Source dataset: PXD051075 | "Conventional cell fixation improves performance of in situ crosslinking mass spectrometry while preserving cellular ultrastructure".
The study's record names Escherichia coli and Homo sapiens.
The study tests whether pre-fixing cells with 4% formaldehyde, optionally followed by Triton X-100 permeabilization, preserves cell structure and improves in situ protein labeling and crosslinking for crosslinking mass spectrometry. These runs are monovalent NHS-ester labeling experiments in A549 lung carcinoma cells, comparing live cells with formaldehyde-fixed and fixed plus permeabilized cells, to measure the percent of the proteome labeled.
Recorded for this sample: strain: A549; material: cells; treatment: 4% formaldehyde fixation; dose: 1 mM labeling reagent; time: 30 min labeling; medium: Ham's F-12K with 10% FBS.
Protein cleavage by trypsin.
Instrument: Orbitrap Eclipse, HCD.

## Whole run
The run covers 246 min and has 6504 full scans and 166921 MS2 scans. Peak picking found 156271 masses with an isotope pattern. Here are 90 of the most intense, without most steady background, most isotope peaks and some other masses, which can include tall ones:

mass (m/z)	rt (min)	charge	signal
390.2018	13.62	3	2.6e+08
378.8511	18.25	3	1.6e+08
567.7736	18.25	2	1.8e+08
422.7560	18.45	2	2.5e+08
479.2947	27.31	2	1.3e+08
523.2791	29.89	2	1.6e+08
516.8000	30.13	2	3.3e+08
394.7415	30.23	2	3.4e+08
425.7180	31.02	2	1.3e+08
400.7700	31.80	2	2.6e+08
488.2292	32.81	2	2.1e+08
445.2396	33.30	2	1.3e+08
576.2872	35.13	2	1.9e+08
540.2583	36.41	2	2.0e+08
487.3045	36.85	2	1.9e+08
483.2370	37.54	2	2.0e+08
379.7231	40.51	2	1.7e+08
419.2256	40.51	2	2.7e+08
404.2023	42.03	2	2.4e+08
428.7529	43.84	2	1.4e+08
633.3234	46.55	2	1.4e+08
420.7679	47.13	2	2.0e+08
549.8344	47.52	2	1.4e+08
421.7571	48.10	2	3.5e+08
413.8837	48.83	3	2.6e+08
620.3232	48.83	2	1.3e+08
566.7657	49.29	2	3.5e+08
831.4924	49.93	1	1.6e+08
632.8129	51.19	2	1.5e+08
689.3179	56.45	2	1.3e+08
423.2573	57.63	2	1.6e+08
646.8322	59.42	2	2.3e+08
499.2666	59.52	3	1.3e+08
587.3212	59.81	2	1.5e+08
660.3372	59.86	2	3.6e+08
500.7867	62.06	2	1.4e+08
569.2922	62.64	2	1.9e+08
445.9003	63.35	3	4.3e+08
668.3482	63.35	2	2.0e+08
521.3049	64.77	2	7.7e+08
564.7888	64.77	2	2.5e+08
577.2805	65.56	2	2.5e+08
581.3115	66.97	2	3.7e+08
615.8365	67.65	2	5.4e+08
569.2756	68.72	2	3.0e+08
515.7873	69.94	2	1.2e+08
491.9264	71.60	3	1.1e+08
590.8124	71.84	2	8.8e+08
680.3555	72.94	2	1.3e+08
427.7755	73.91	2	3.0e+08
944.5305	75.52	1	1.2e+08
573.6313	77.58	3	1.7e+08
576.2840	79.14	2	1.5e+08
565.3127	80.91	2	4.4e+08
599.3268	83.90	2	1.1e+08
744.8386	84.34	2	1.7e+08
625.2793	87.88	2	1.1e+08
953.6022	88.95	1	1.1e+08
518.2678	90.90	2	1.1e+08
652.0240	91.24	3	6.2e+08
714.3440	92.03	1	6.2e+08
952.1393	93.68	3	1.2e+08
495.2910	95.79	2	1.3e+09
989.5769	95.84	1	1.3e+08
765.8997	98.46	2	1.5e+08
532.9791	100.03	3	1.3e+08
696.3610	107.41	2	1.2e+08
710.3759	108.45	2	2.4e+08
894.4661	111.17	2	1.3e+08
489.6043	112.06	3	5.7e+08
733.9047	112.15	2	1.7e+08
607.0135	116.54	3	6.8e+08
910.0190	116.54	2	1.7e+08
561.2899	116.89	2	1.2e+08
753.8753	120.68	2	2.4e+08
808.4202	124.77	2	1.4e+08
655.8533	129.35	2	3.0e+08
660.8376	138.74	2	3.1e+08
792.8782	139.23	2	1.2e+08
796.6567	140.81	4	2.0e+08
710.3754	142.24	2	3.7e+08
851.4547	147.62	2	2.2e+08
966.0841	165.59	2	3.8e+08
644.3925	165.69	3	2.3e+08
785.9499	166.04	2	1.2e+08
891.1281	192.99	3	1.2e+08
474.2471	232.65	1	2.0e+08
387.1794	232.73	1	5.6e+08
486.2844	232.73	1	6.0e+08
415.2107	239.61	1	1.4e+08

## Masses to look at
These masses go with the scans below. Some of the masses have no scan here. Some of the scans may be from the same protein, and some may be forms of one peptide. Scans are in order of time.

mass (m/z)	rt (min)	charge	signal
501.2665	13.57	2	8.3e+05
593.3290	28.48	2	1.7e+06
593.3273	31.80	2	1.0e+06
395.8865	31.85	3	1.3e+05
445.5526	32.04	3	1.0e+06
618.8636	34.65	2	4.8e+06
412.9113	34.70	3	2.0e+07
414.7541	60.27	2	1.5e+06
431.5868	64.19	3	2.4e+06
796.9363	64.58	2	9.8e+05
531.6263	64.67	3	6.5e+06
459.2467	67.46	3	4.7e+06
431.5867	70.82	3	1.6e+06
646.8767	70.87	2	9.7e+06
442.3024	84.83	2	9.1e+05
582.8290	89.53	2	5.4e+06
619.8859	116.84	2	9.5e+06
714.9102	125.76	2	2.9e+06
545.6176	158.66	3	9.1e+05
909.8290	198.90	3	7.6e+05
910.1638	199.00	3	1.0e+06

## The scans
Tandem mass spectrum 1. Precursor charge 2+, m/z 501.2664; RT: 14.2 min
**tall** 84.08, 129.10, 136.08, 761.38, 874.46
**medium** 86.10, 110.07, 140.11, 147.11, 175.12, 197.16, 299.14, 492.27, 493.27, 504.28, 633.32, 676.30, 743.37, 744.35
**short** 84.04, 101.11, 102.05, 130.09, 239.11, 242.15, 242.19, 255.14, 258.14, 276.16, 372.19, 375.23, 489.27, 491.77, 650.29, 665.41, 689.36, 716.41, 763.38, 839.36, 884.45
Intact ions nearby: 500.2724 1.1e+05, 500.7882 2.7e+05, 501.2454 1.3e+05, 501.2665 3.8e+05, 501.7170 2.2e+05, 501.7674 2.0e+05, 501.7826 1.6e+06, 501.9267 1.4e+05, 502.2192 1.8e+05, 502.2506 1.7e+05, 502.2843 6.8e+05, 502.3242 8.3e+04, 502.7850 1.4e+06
Putative peptide: QAEK(+56.03)NVEK
Reliability: low, 40%
Annotation:
- y1, 147.11
- y2, 276.16
- y4, 489.27
- y1-H2O, 129.10
- y1-NH3, 130.09
- y2-H2O, 258.14
- precursor-H2O²⁺, 492.27
- Imm-E-H2O, 84.04
- Imm-K-NH3, 84.08
- Imm-K, 101.11
- Imm-E, 102.05

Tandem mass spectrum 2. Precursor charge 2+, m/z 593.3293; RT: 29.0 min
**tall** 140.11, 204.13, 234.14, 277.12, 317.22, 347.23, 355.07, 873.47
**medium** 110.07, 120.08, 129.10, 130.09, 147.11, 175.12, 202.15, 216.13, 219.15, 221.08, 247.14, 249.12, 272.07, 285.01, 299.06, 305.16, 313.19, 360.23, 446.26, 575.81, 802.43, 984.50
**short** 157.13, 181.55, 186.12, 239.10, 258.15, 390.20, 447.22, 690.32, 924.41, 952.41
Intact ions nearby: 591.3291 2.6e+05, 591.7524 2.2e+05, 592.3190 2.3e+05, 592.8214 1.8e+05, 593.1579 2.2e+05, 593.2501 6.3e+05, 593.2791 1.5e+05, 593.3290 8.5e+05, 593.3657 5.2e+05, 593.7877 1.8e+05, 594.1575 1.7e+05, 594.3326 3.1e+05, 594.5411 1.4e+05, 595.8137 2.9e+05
Putative peptide: K(+56.03)QAEK(+56.03)NVEK
Reliability: low, 40%
Annotation:
- y1, 147.11
- y6, 802.43
- y7, 873.47
- b2, 313.19
- y1-H2O, 129.10
- y1-NH3, 130.09
- y2-H2O, 258.15
- y8-NH3, 984.50
- a1, 157.13

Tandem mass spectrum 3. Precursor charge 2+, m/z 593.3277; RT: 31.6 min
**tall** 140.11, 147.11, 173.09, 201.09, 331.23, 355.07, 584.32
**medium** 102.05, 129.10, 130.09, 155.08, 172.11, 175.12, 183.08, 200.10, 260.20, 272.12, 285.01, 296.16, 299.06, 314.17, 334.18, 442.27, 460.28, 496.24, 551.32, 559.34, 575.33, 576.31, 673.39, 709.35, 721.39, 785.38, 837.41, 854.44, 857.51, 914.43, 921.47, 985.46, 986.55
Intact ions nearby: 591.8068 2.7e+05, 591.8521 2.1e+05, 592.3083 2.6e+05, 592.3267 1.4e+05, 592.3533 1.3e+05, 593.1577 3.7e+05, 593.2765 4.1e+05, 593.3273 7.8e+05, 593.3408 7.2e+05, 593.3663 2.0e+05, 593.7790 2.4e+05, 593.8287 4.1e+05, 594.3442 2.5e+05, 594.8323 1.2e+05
Putative peptide: QAEK(+56.03)NVEK(+56.03)K
Reliability: high, 90%
Annotation:
- y1, 147.11
- y2, 331.23
- y3, 460.28
- y4, 559.34
- y5, 673.39
- y6, 857.51
- y7, 986.55
- b2, 200.10
- y1-H2O, 129.10
- y1-NH3, 130.09
- y3-H2O, 442.27
- b2-NH3, 183.08
- b4-NH3, 496.24
- b6-NH3, 709.35
- b7-H2O, 837.41
- a2, 172.11
- precursor-H2O²⁺, 584.32
- Imm-E, 102.05

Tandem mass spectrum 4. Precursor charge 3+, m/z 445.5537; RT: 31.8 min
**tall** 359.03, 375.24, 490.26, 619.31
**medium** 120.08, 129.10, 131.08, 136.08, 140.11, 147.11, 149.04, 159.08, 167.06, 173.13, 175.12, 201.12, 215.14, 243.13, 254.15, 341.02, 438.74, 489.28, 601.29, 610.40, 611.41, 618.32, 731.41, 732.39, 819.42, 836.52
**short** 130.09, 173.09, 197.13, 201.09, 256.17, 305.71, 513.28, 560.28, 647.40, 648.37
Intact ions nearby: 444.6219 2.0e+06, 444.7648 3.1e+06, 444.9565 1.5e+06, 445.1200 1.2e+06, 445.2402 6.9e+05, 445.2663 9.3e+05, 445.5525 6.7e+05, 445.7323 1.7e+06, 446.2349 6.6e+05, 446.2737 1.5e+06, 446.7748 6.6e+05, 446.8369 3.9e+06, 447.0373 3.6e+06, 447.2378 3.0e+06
Putative peptide: TNQDAMETLRR
Reliability: high, 90%
Annotation:
- y1, 175.12
- y7²⁺, 438.74
- y9²⁺, 560.28
Likely also present: ASLENSLR, charge 2, m/z 445.24; its peaks: b2 159.08, y3 375.24, y4 489.28, y5 618.32, y6 731.41

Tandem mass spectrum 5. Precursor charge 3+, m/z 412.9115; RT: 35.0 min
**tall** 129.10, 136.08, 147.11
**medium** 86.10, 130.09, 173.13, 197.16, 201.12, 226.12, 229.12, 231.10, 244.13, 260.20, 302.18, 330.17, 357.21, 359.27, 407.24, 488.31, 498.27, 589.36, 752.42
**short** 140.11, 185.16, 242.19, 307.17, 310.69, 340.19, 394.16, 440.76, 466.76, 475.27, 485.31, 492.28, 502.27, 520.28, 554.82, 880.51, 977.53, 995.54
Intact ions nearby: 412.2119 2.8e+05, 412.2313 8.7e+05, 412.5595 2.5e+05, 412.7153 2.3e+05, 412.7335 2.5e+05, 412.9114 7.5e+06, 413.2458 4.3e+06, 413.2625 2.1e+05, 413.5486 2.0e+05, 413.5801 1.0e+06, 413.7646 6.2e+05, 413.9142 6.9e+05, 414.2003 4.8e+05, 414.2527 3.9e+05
Putative peptide: KIDKYTEVLK
Reliability: very high, 99%
Annotation:
- y1, 147.11
- y2, 260.20
- y3, 359.27
- y4, 488.31
- y5, 589.36
- y6, 752.42
- y7, 880.51
- y7²⁺, 440.76
- y8, 995.54
- y8²⁺, 498.27
- y9²⁺, 554.82
- b2, 242.19
- b3, 357.21
- b4, 485.31
- b8, 977.53
- y1-H2O, 129.10
- y1-NH3, 130.09
- b3-NH3, 340.19
- precursor-NH3³⁺, 407.24
- ID-CO internal, 201.12
- ID internal, 229.12
- TE internal, 231.10
- DK internal, 244.13
- TEV internal, 330.17
- YTE internal, 394.16
- IDKY internal, 520.28
- Imm-L/I, 86.10
- Imm-Y, 136.08

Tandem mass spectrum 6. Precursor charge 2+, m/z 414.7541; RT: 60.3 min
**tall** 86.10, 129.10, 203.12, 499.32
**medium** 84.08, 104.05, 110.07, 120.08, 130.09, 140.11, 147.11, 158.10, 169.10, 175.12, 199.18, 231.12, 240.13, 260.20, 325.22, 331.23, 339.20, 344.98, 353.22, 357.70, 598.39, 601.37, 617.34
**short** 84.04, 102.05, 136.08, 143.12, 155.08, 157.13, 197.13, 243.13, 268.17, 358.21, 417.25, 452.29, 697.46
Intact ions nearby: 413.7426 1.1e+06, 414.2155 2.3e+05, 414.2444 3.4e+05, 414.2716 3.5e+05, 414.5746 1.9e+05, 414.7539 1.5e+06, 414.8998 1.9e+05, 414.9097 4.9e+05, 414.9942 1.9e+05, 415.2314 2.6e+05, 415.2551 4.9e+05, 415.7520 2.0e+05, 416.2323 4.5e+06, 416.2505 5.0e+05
Putative peptide: MVVPAALK
Reliability: very high, 99%
Annotation:
- y1, 147.11
- y2, 260.20
- y3, 331.23
- y5, 499.32
- y6, 598.39
- y7, 697.46
- b2, 231.12
- y1-H2O, 129.10
- y1-NH3, 130.09
- a2, 203.12
- PA internal, 169.10
- VP internal, 197.13
- PAA internal, 240.13
- VPA internal, 268.17
- VPAA internal, 339.20
- PAAL internal, 353.22
- Imm-K-NH3, 84.08
- Imm-L/I, 86.10
- Imm-M, 104.05

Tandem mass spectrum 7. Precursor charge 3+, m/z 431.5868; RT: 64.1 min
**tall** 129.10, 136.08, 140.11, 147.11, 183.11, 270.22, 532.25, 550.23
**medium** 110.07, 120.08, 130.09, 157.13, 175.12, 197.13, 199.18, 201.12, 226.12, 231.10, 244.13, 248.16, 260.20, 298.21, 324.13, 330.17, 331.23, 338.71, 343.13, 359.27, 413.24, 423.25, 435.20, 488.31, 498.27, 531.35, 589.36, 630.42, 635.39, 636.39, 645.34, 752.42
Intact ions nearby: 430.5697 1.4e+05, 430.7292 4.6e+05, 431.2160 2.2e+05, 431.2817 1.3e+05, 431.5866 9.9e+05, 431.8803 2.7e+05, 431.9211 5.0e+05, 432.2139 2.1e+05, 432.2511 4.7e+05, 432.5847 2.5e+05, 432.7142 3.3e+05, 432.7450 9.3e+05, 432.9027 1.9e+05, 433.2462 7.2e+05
Against scan 5, the neutral mass is about 56.03 Da heavier. Recurring here: scan 5's y1, y2, y3, y4, y5, y6 and y8²⁺. Shifted by that mass: that scan's b2 to 298.21, b3 to 413.24.
Putative peptide: K(+56.03)IDKYTEVLK
Reliability: moderate, 80%
Other possibilities: (+56.03)-KIDKYTEVLK (very low, 10%)
Positional isomers that this scan does not fully resolve.
Annotation, taking the likeliest candidate:
- y1, 147.11
- y2, 260.20
- y3, 359.27
- y4, 488.31
- y5, 589.36
- y6, 752.42
- y8²⁺, 498.27
- b2, 298.21
- b3, 413.24
- y1-H2O, 129.10
- y1-NH3, 130.09
- a1, 157.13
- a2, 270.22
- TEV internal, 330.17
- Imm-Y, 136.08

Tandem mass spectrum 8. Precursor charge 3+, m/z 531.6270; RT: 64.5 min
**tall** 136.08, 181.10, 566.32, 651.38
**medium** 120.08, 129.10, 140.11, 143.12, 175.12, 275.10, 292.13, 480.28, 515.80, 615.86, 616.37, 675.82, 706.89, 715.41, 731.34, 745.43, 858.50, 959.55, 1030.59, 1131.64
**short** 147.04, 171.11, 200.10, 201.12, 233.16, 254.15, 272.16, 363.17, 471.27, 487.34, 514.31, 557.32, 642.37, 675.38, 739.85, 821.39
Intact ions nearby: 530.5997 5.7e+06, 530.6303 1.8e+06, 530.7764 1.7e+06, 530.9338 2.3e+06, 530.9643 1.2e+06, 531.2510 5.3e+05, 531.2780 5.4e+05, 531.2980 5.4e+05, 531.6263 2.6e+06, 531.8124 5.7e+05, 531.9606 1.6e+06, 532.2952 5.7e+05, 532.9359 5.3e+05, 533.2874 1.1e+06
Putative peptide: YQAVTATLEEK(+56.03)RK
Reliability: high, 85%
Annotation:
- y3, 487.34
- y5, 745.43
- y6, 858.50
- y7, 959.55
- y7²⁺, 480.28
- y8, 1030.59
- y8²⁺, 515.80
- y9, 1131.64
- y9²⁺, 566.32
- y10²⁺, 615.86
- y11²⁺, 651.38
- y12²⁺, 715.41
- b2, 292.13
- b3, 363.17
- y1-H2O, 129.10
- y7-H2O²⁺, 471.27
- y9-H2O²⁺, 557.32
- y11-H2O²⁺, 642.37
- y12-NH3²⁺, 706.89
- b2-NH3, 275.10
- AV-CO internal, 143.12
- AV internal, 171.11
- QA internal, 200.10
- VT internal, 201.12
- AVT-H2O internal, 254.15
- AVT internal, 272.16
- Imm-Y, 136.08

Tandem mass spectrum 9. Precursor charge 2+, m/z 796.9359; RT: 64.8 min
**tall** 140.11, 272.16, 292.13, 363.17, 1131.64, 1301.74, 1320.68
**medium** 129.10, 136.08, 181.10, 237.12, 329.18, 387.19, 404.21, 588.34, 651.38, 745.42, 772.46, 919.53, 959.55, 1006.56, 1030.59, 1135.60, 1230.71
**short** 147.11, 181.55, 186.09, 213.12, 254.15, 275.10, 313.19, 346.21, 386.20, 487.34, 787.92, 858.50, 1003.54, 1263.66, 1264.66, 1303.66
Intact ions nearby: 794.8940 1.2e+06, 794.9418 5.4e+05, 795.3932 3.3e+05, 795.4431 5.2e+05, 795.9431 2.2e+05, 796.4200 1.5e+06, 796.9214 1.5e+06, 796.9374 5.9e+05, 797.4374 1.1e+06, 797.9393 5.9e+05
The same neutral mass as scan 8, in a different charge state and at about the same time. Shared peaks include scan 8's b3, y3, y5, y6, y7, y8, y9 and y11²⁺.
Putative peptide: YQAVTATLEEK(+56.03)RK
Reliability: high, 85%
Annotation:
- y1, 147.11
- y3, 487.34
- y5, 745.42
- y6, 858.50
- y7, 959.55
- y8, 1030.59
- y9, 1131.64
- y10, 1230.71
- y11, 1301.74
- y11²⁺, 651.38
- b2, 292.13
- b3, 363.17
- y1-H2O, 129.10
- b2-NH3, 275.10
- AVT-H2O internal, 254.15
- AVT internal, 272.16
- Imm-Y, 136.08

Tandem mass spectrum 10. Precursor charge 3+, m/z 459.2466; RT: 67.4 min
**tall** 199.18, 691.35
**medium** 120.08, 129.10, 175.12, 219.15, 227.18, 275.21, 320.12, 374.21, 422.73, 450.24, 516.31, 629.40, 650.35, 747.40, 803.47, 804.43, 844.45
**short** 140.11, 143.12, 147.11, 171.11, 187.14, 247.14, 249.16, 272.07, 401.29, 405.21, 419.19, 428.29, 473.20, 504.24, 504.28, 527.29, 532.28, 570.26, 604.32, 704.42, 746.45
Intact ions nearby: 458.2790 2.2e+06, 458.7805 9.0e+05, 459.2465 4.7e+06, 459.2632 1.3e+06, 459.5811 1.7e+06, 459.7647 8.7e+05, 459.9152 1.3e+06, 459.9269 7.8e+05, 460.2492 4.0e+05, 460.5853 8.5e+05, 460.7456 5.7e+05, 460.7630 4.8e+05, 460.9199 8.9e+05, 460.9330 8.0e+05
Putative peptide: VFDGIPPPYDKK
Reliability: very high, 99%
Annotation:
- y1, 147.11
- y2, 275.21
- y5, 650.35
- y6, 747.40
- y6²⁺, 374.21
- y7, 844.45
- y7²⁺, 422.73
- b2, 247.14
- b4, 419.19
- b5, 532.28
- y1-H2O, 129.10
- a2, 219.15
- a5, 504.28
- FDG internal, 320.12
- PPYD internal, 473.20
- PYDK internal, 504.24
- PPPYD internal, 570.26
- Imm-F, 120.08

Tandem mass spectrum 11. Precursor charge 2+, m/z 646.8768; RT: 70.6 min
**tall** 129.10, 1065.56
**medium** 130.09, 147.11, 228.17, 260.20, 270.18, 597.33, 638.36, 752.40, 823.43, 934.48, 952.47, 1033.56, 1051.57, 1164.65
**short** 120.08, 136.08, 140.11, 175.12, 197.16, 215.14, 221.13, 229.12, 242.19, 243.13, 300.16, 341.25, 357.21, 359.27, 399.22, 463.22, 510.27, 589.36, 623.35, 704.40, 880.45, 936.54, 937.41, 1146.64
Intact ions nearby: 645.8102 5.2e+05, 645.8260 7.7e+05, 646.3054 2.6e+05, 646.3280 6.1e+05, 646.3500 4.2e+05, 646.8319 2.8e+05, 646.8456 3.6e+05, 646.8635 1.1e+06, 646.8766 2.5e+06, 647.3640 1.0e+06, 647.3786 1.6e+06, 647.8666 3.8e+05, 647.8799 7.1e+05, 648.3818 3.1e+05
Relative to scan 5, the neutral mass is about 56.03 Da heavier. Shared peaks include scan 5's b2, b3, y1, y2, y3 and y5. Moved by the same mass: scan 5's b8 to 1033.56, y7 to 936.54, y8 to 1051.57.
Putative peptide: KIDK(+56.03)YTEVLK
Reliability: high, 90%
Annotation:
- y1, 147.11
- y2, 260.20
- y3, 359.27
- y5, 589.36
- y7, 936.54
- y8, 1051.57
- y9, 1164.65
- b2, 242.19
- b3, 357.21
- b5, 704.40
- b7, 934.48
- b8, 1033.56
- b9, 1146.64
- y1-H2O, 129.10
- y1-NH3, 130.09
- y3-H2O, 341.25
- precursor-NH3²⁺, 638.36
- DK(+56.03)Y internal, 463.22
- Imm-Y, 136.08

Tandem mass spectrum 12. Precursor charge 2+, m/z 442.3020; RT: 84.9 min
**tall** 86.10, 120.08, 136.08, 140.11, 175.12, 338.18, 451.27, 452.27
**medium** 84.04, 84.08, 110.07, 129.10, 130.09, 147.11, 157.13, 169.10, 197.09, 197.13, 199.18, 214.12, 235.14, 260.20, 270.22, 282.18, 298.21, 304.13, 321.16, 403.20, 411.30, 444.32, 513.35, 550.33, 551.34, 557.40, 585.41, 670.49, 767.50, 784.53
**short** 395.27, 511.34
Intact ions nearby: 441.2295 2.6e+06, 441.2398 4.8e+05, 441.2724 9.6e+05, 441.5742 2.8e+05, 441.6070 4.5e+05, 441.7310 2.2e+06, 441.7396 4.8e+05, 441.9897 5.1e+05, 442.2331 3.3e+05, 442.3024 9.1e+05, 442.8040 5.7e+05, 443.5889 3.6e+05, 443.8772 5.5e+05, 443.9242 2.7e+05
Putative peptide: VNLLK(+56.03)IK
Reliability: high, 90%
Annotation:
- y1, 147.11
- y2, 260.20
- y3, 444.32
- y4, 557.40
- y5, 670.49
- y6, 784.53
- b2, 214.12
- y1-H2O, 129.10
- y1-NH3, 130.09
- y6-NH3, 767.50
- b2-NH3, 197.09
- LLK(+56.03) internal, 411.30
- Imm-K-NH3, 84.08
- Imm-L/I, 86.10

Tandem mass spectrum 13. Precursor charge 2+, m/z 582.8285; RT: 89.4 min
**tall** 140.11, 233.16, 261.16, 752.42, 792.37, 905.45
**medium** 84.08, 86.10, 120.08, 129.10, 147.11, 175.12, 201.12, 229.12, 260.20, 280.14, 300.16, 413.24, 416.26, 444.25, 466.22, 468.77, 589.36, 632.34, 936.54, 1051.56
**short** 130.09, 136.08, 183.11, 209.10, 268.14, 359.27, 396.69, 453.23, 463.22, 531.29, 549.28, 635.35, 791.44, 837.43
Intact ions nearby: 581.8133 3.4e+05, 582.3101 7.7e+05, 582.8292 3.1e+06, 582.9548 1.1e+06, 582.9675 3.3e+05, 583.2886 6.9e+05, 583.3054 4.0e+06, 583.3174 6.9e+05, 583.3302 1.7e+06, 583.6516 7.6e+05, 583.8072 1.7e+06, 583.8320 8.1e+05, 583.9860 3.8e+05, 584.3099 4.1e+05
Against scan 11, this peptide measures about 128.10 Da lighter. Shared peaks include scan 11's y1, y2, y3, y5, y7 and y8. Shifted by that mass: scan 11's b3 to 229.12 (b2 here).
Putative peptide: IDK(+56.03)YTEVLK
Reliability: high, 90%
Annotation:
- y1, 147.11
- y2, 260.20
- y3, 359.27
- y5, 589.36
- y6, 752.42
- y7, 936.54
- y7²⁺, 468.77
- y8, 1051.56
- b2, 229.12
- b3, 413.24
- b7²⁺, 453.23
- y1-H2O, 129.10
- y1-NH3, 130.09
- b4-NH3²⁺, 280.14
- a2, 201.12
- DK(+56.03) internal, 300.16
- DK(+56.03)Y internal, 463.22
- Imm-K-NH3, 84.08
- Imm-L/I, 86.10
- Imm-Y, 136.08

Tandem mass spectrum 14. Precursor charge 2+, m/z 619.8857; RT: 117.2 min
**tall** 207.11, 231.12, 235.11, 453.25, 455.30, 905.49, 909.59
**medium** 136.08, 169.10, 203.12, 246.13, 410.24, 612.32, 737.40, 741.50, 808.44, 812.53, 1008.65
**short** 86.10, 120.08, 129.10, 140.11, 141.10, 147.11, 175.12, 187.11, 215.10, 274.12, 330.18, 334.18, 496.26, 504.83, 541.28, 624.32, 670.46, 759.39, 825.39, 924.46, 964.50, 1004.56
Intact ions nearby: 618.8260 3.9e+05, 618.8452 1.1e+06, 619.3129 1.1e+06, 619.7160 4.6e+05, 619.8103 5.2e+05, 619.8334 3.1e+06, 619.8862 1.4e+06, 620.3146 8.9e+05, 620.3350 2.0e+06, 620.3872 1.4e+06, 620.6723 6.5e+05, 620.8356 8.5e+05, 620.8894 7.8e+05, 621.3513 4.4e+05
Relative to scan 6, this peptide measures about 410.26 Da heavier. Shared peaks include scan 6's b2. Moved by the same mass: that scan's y2 to 670.46 (y5 here), y3 to 741.50 (y6 here), y5 to 909.59 (y8 here), y6 to 1008.65 (y9 here).
Putative peptide: MVVPAALK(+56.03)VVR
Reliability: moderate, 80%
Annotation:
- y1, 175.12
- y5, 670.46
- y6, 741.50
- y7, 812.53
- y8, 909.59
- y8²⁺, 455.30
- y9, 1008.65
- y9²⁺, 504.83
- b2, 231.12
- b3, 330.18
- a2, 203.12
- Imm-L/I, 86.10

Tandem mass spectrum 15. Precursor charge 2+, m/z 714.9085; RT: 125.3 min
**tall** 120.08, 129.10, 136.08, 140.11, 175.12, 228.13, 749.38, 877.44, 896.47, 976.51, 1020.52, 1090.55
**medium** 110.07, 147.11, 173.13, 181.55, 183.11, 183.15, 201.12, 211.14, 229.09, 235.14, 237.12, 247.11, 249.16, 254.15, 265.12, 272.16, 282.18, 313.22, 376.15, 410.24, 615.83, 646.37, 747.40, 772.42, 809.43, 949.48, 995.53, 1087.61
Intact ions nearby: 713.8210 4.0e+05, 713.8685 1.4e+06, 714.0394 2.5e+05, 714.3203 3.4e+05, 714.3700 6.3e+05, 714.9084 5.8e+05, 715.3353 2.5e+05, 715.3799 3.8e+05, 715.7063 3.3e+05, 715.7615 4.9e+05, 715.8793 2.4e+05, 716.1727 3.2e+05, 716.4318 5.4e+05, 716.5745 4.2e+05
Putative peptide: no peptide assigned

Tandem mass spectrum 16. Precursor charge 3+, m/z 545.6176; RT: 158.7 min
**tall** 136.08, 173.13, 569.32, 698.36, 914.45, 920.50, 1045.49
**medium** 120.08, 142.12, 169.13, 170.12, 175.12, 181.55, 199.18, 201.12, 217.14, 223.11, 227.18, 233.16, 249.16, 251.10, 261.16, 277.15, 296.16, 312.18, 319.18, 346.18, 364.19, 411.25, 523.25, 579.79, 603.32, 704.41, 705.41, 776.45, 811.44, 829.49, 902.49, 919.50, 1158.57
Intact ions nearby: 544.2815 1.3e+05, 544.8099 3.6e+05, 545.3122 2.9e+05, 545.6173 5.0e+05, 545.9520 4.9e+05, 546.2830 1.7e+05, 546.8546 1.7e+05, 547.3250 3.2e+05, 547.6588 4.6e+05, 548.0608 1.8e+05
Putative peptide: LSYLLMCLESAVHR
Reliability: very high, 99%
Annotation:
- y1, 175.12
- y2, 312.18
- y3, 411.25
- y5, 569.32
- y6, 698.36
- y7, 811.44
- y8, 914.45
- y9, 1045.49
- y9²⁺, 523.25
- y10, 1158.57
- y10²⁺, 579.79
- b2, 201.12
- b3, 364.19
- b3-H2O, 346.18
- a2, 173.13
- LL-CO internal, 199.18
- SY-CO internal, 223.11
- LL internal, 227.18
- YL-CO internal, 249.16
- SY internal, 251.10
- YL internal, 277.15
- Imm-Y, 136.08

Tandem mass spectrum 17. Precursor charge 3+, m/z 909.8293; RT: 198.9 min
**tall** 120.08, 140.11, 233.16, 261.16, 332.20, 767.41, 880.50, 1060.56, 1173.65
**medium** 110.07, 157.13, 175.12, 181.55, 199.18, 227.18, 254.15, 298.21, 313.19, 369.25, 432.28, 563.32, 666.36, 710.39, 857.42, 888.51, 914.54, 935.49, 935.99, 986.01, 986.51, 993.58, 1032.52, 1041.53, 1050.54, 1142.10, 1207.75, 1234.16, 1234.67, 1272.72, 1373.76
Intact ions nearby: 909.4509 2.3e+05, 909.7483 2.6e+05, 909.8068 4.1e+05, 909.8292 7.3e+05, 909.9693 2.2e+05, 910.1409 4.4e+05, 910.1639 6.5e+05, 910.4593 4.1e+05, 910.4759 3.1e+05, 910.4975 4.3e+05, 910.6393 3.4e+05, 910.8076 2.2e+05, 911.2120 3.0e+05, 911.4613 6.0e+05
Putative peptide: FLALK(+56.03)QTPDFHTVIGDTVTGLLER
Reliability: low, 40%
Annotation:
- y1, 175.12
- y8, 888.51
- y10, 1060.56
- y11, 1173.65
- y12, 1272.72
- y13, 1373.76
- y17²⁺, 935.49
- y18²⁺, 986.01
- y20²⁺, 1142.10
- y22²⁺, 1234.16
- b2, 261.16
- b3, 332.20
- y9-NH3, 986.51
- y19-NH3²⁺, 1041.53
- a2, 233.16
- LL-CO internal, 199.18
- LL internal, 227.18
- LK(+56.03) internal, 298.21
- K(+56.03)Q internal, 313.19
- ALK(+56.03) internal, 369.25
- Imm-H, 110.07
- Imm-F, 120.08
- y17²⁺ iso1, 935.99
- y22²⁺ iso1, 1234.67

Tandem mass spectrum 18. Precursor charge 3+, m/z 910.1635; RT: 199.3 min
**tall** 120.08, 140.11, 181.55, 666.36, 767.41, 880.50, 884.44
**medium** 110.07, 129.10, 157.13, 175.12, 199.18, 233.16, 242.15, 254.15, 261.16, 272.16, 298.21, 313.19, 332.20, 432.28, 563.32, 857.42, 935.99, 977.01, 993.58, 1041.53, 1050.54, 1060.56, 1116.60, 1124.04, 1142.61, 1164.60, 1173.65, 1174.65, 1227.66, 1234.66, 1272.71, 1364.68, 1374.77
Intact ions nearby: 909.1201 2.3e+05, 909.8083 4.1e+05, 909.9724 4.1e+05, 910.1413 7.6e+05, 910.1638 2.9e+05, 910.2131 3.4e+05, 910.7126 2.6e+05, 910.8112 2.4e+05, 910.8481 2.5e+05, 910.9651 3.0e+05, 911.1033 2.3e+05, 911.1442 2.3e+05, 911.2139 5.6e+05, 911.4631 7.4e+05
Putative peptide: FLALK(+56.03)QTPDFHTVIGDTVTGLLER at M+1
Reliability: low, 40%
Annotation:
- y1, 175.12
- y10, 1060.56
- y11, 1173.65
- y12, 1272.71
- b2, 261.16
- b3, 332.20
- y18-H2O²⁺, 977.01
- y19-NH3²⁺, 1041.53
- a2, 233.16
- TGL-H2O internal, 254.15
- TGL internal, 272.16
- LAL internal, 298.21
- Imm-H, 110.07
- Imm-F, 120.08
- y11 iso1, 1174.65

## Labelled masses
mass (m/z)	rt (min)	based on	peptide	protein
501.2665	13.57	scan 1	QAEK(+56.03)NVEK (only a guess)	RPL13A, if the peptide is right
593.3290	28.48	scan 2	K(+56.03)QAEK(+56.03)NVEK (only a guess)	RPL13A, if the peptide is right
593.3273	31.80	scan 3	QAEK(+56.03)NVEK(+56.03)K	RPL13A
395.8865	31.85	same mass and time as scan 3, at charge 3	QAEK(+56.03)NVEK(+56.03)K	RPL13A
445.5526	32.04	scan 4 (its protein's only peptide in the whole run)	TNQDAMETLRR	PARD3 (rests on one peptide)
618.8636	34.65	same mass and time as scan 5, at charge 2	KIDKYTEVLK	RPL13A
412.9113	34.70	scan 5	KIDKYTEVLK	RPL13A
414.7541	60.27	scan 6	MVVPAALK	RPL13A (or a close relative)
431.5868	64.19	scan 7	K(+56.03)IDKYTEVLK (site uncertain)	RPL13A
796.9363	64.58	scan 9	YQAVTATLEEK(+56.03)RK	RPL13A (or a close relative)
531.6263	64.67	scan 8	YQAVTATLEEK(+56.03)RK	RPL13A (or a close relative)
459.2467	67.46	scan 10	VFDGIPPPYDKK	RPL13A (or a close relative)
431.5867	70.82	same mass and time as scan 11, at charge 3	KIDK(+56.03)YTEVLK	RPL13A
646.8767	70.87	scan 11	KIDK(+56.03)YTEVLK	RPL13A
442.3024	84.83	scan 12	VNLLK(+56.03)IK	GLG1
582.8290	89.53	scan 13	IDK(+56.03)YTEVLK	RPL13A
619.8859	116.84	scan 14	MVVPAALK(+56.03)VVR (uncertain)	RPL13A (or a close relative), if the peptide is right
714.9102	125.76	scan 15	unlabelled	-
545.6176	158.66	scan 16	LSYLLMCLESAVHR	GLG1
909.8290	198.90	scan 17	FLALK(+56.03)QTPDFHTVIGDTVTGLLER (only a guess)	NOL11, if the peptide is right
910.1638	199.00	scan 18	FLALK(+56.03)QTPDFHTVIGDTVTGLLER at M+1 (only a guess)	NOL11, if the peptide is right

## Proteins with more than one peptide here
- Scans 3, 5, 6, 7, 8, 9, 10, 11 and 13: 6 peptides of Large ribosomal subunit protein uL13 (RPL13A, P40429). These scans cover residues 104-115, 118-125, 149-161 and 180-197 of its 203 residues. 3 of the peptides could also come from a close relative. Scans 1, 2 and 14 may belong here too.
- Scans 12 and 16: 2 peptides of Golgi apparatus protein 1 (GLG1, Q92896). These scans cover residues 398-411 and 1036-1042 of its 1179 residues.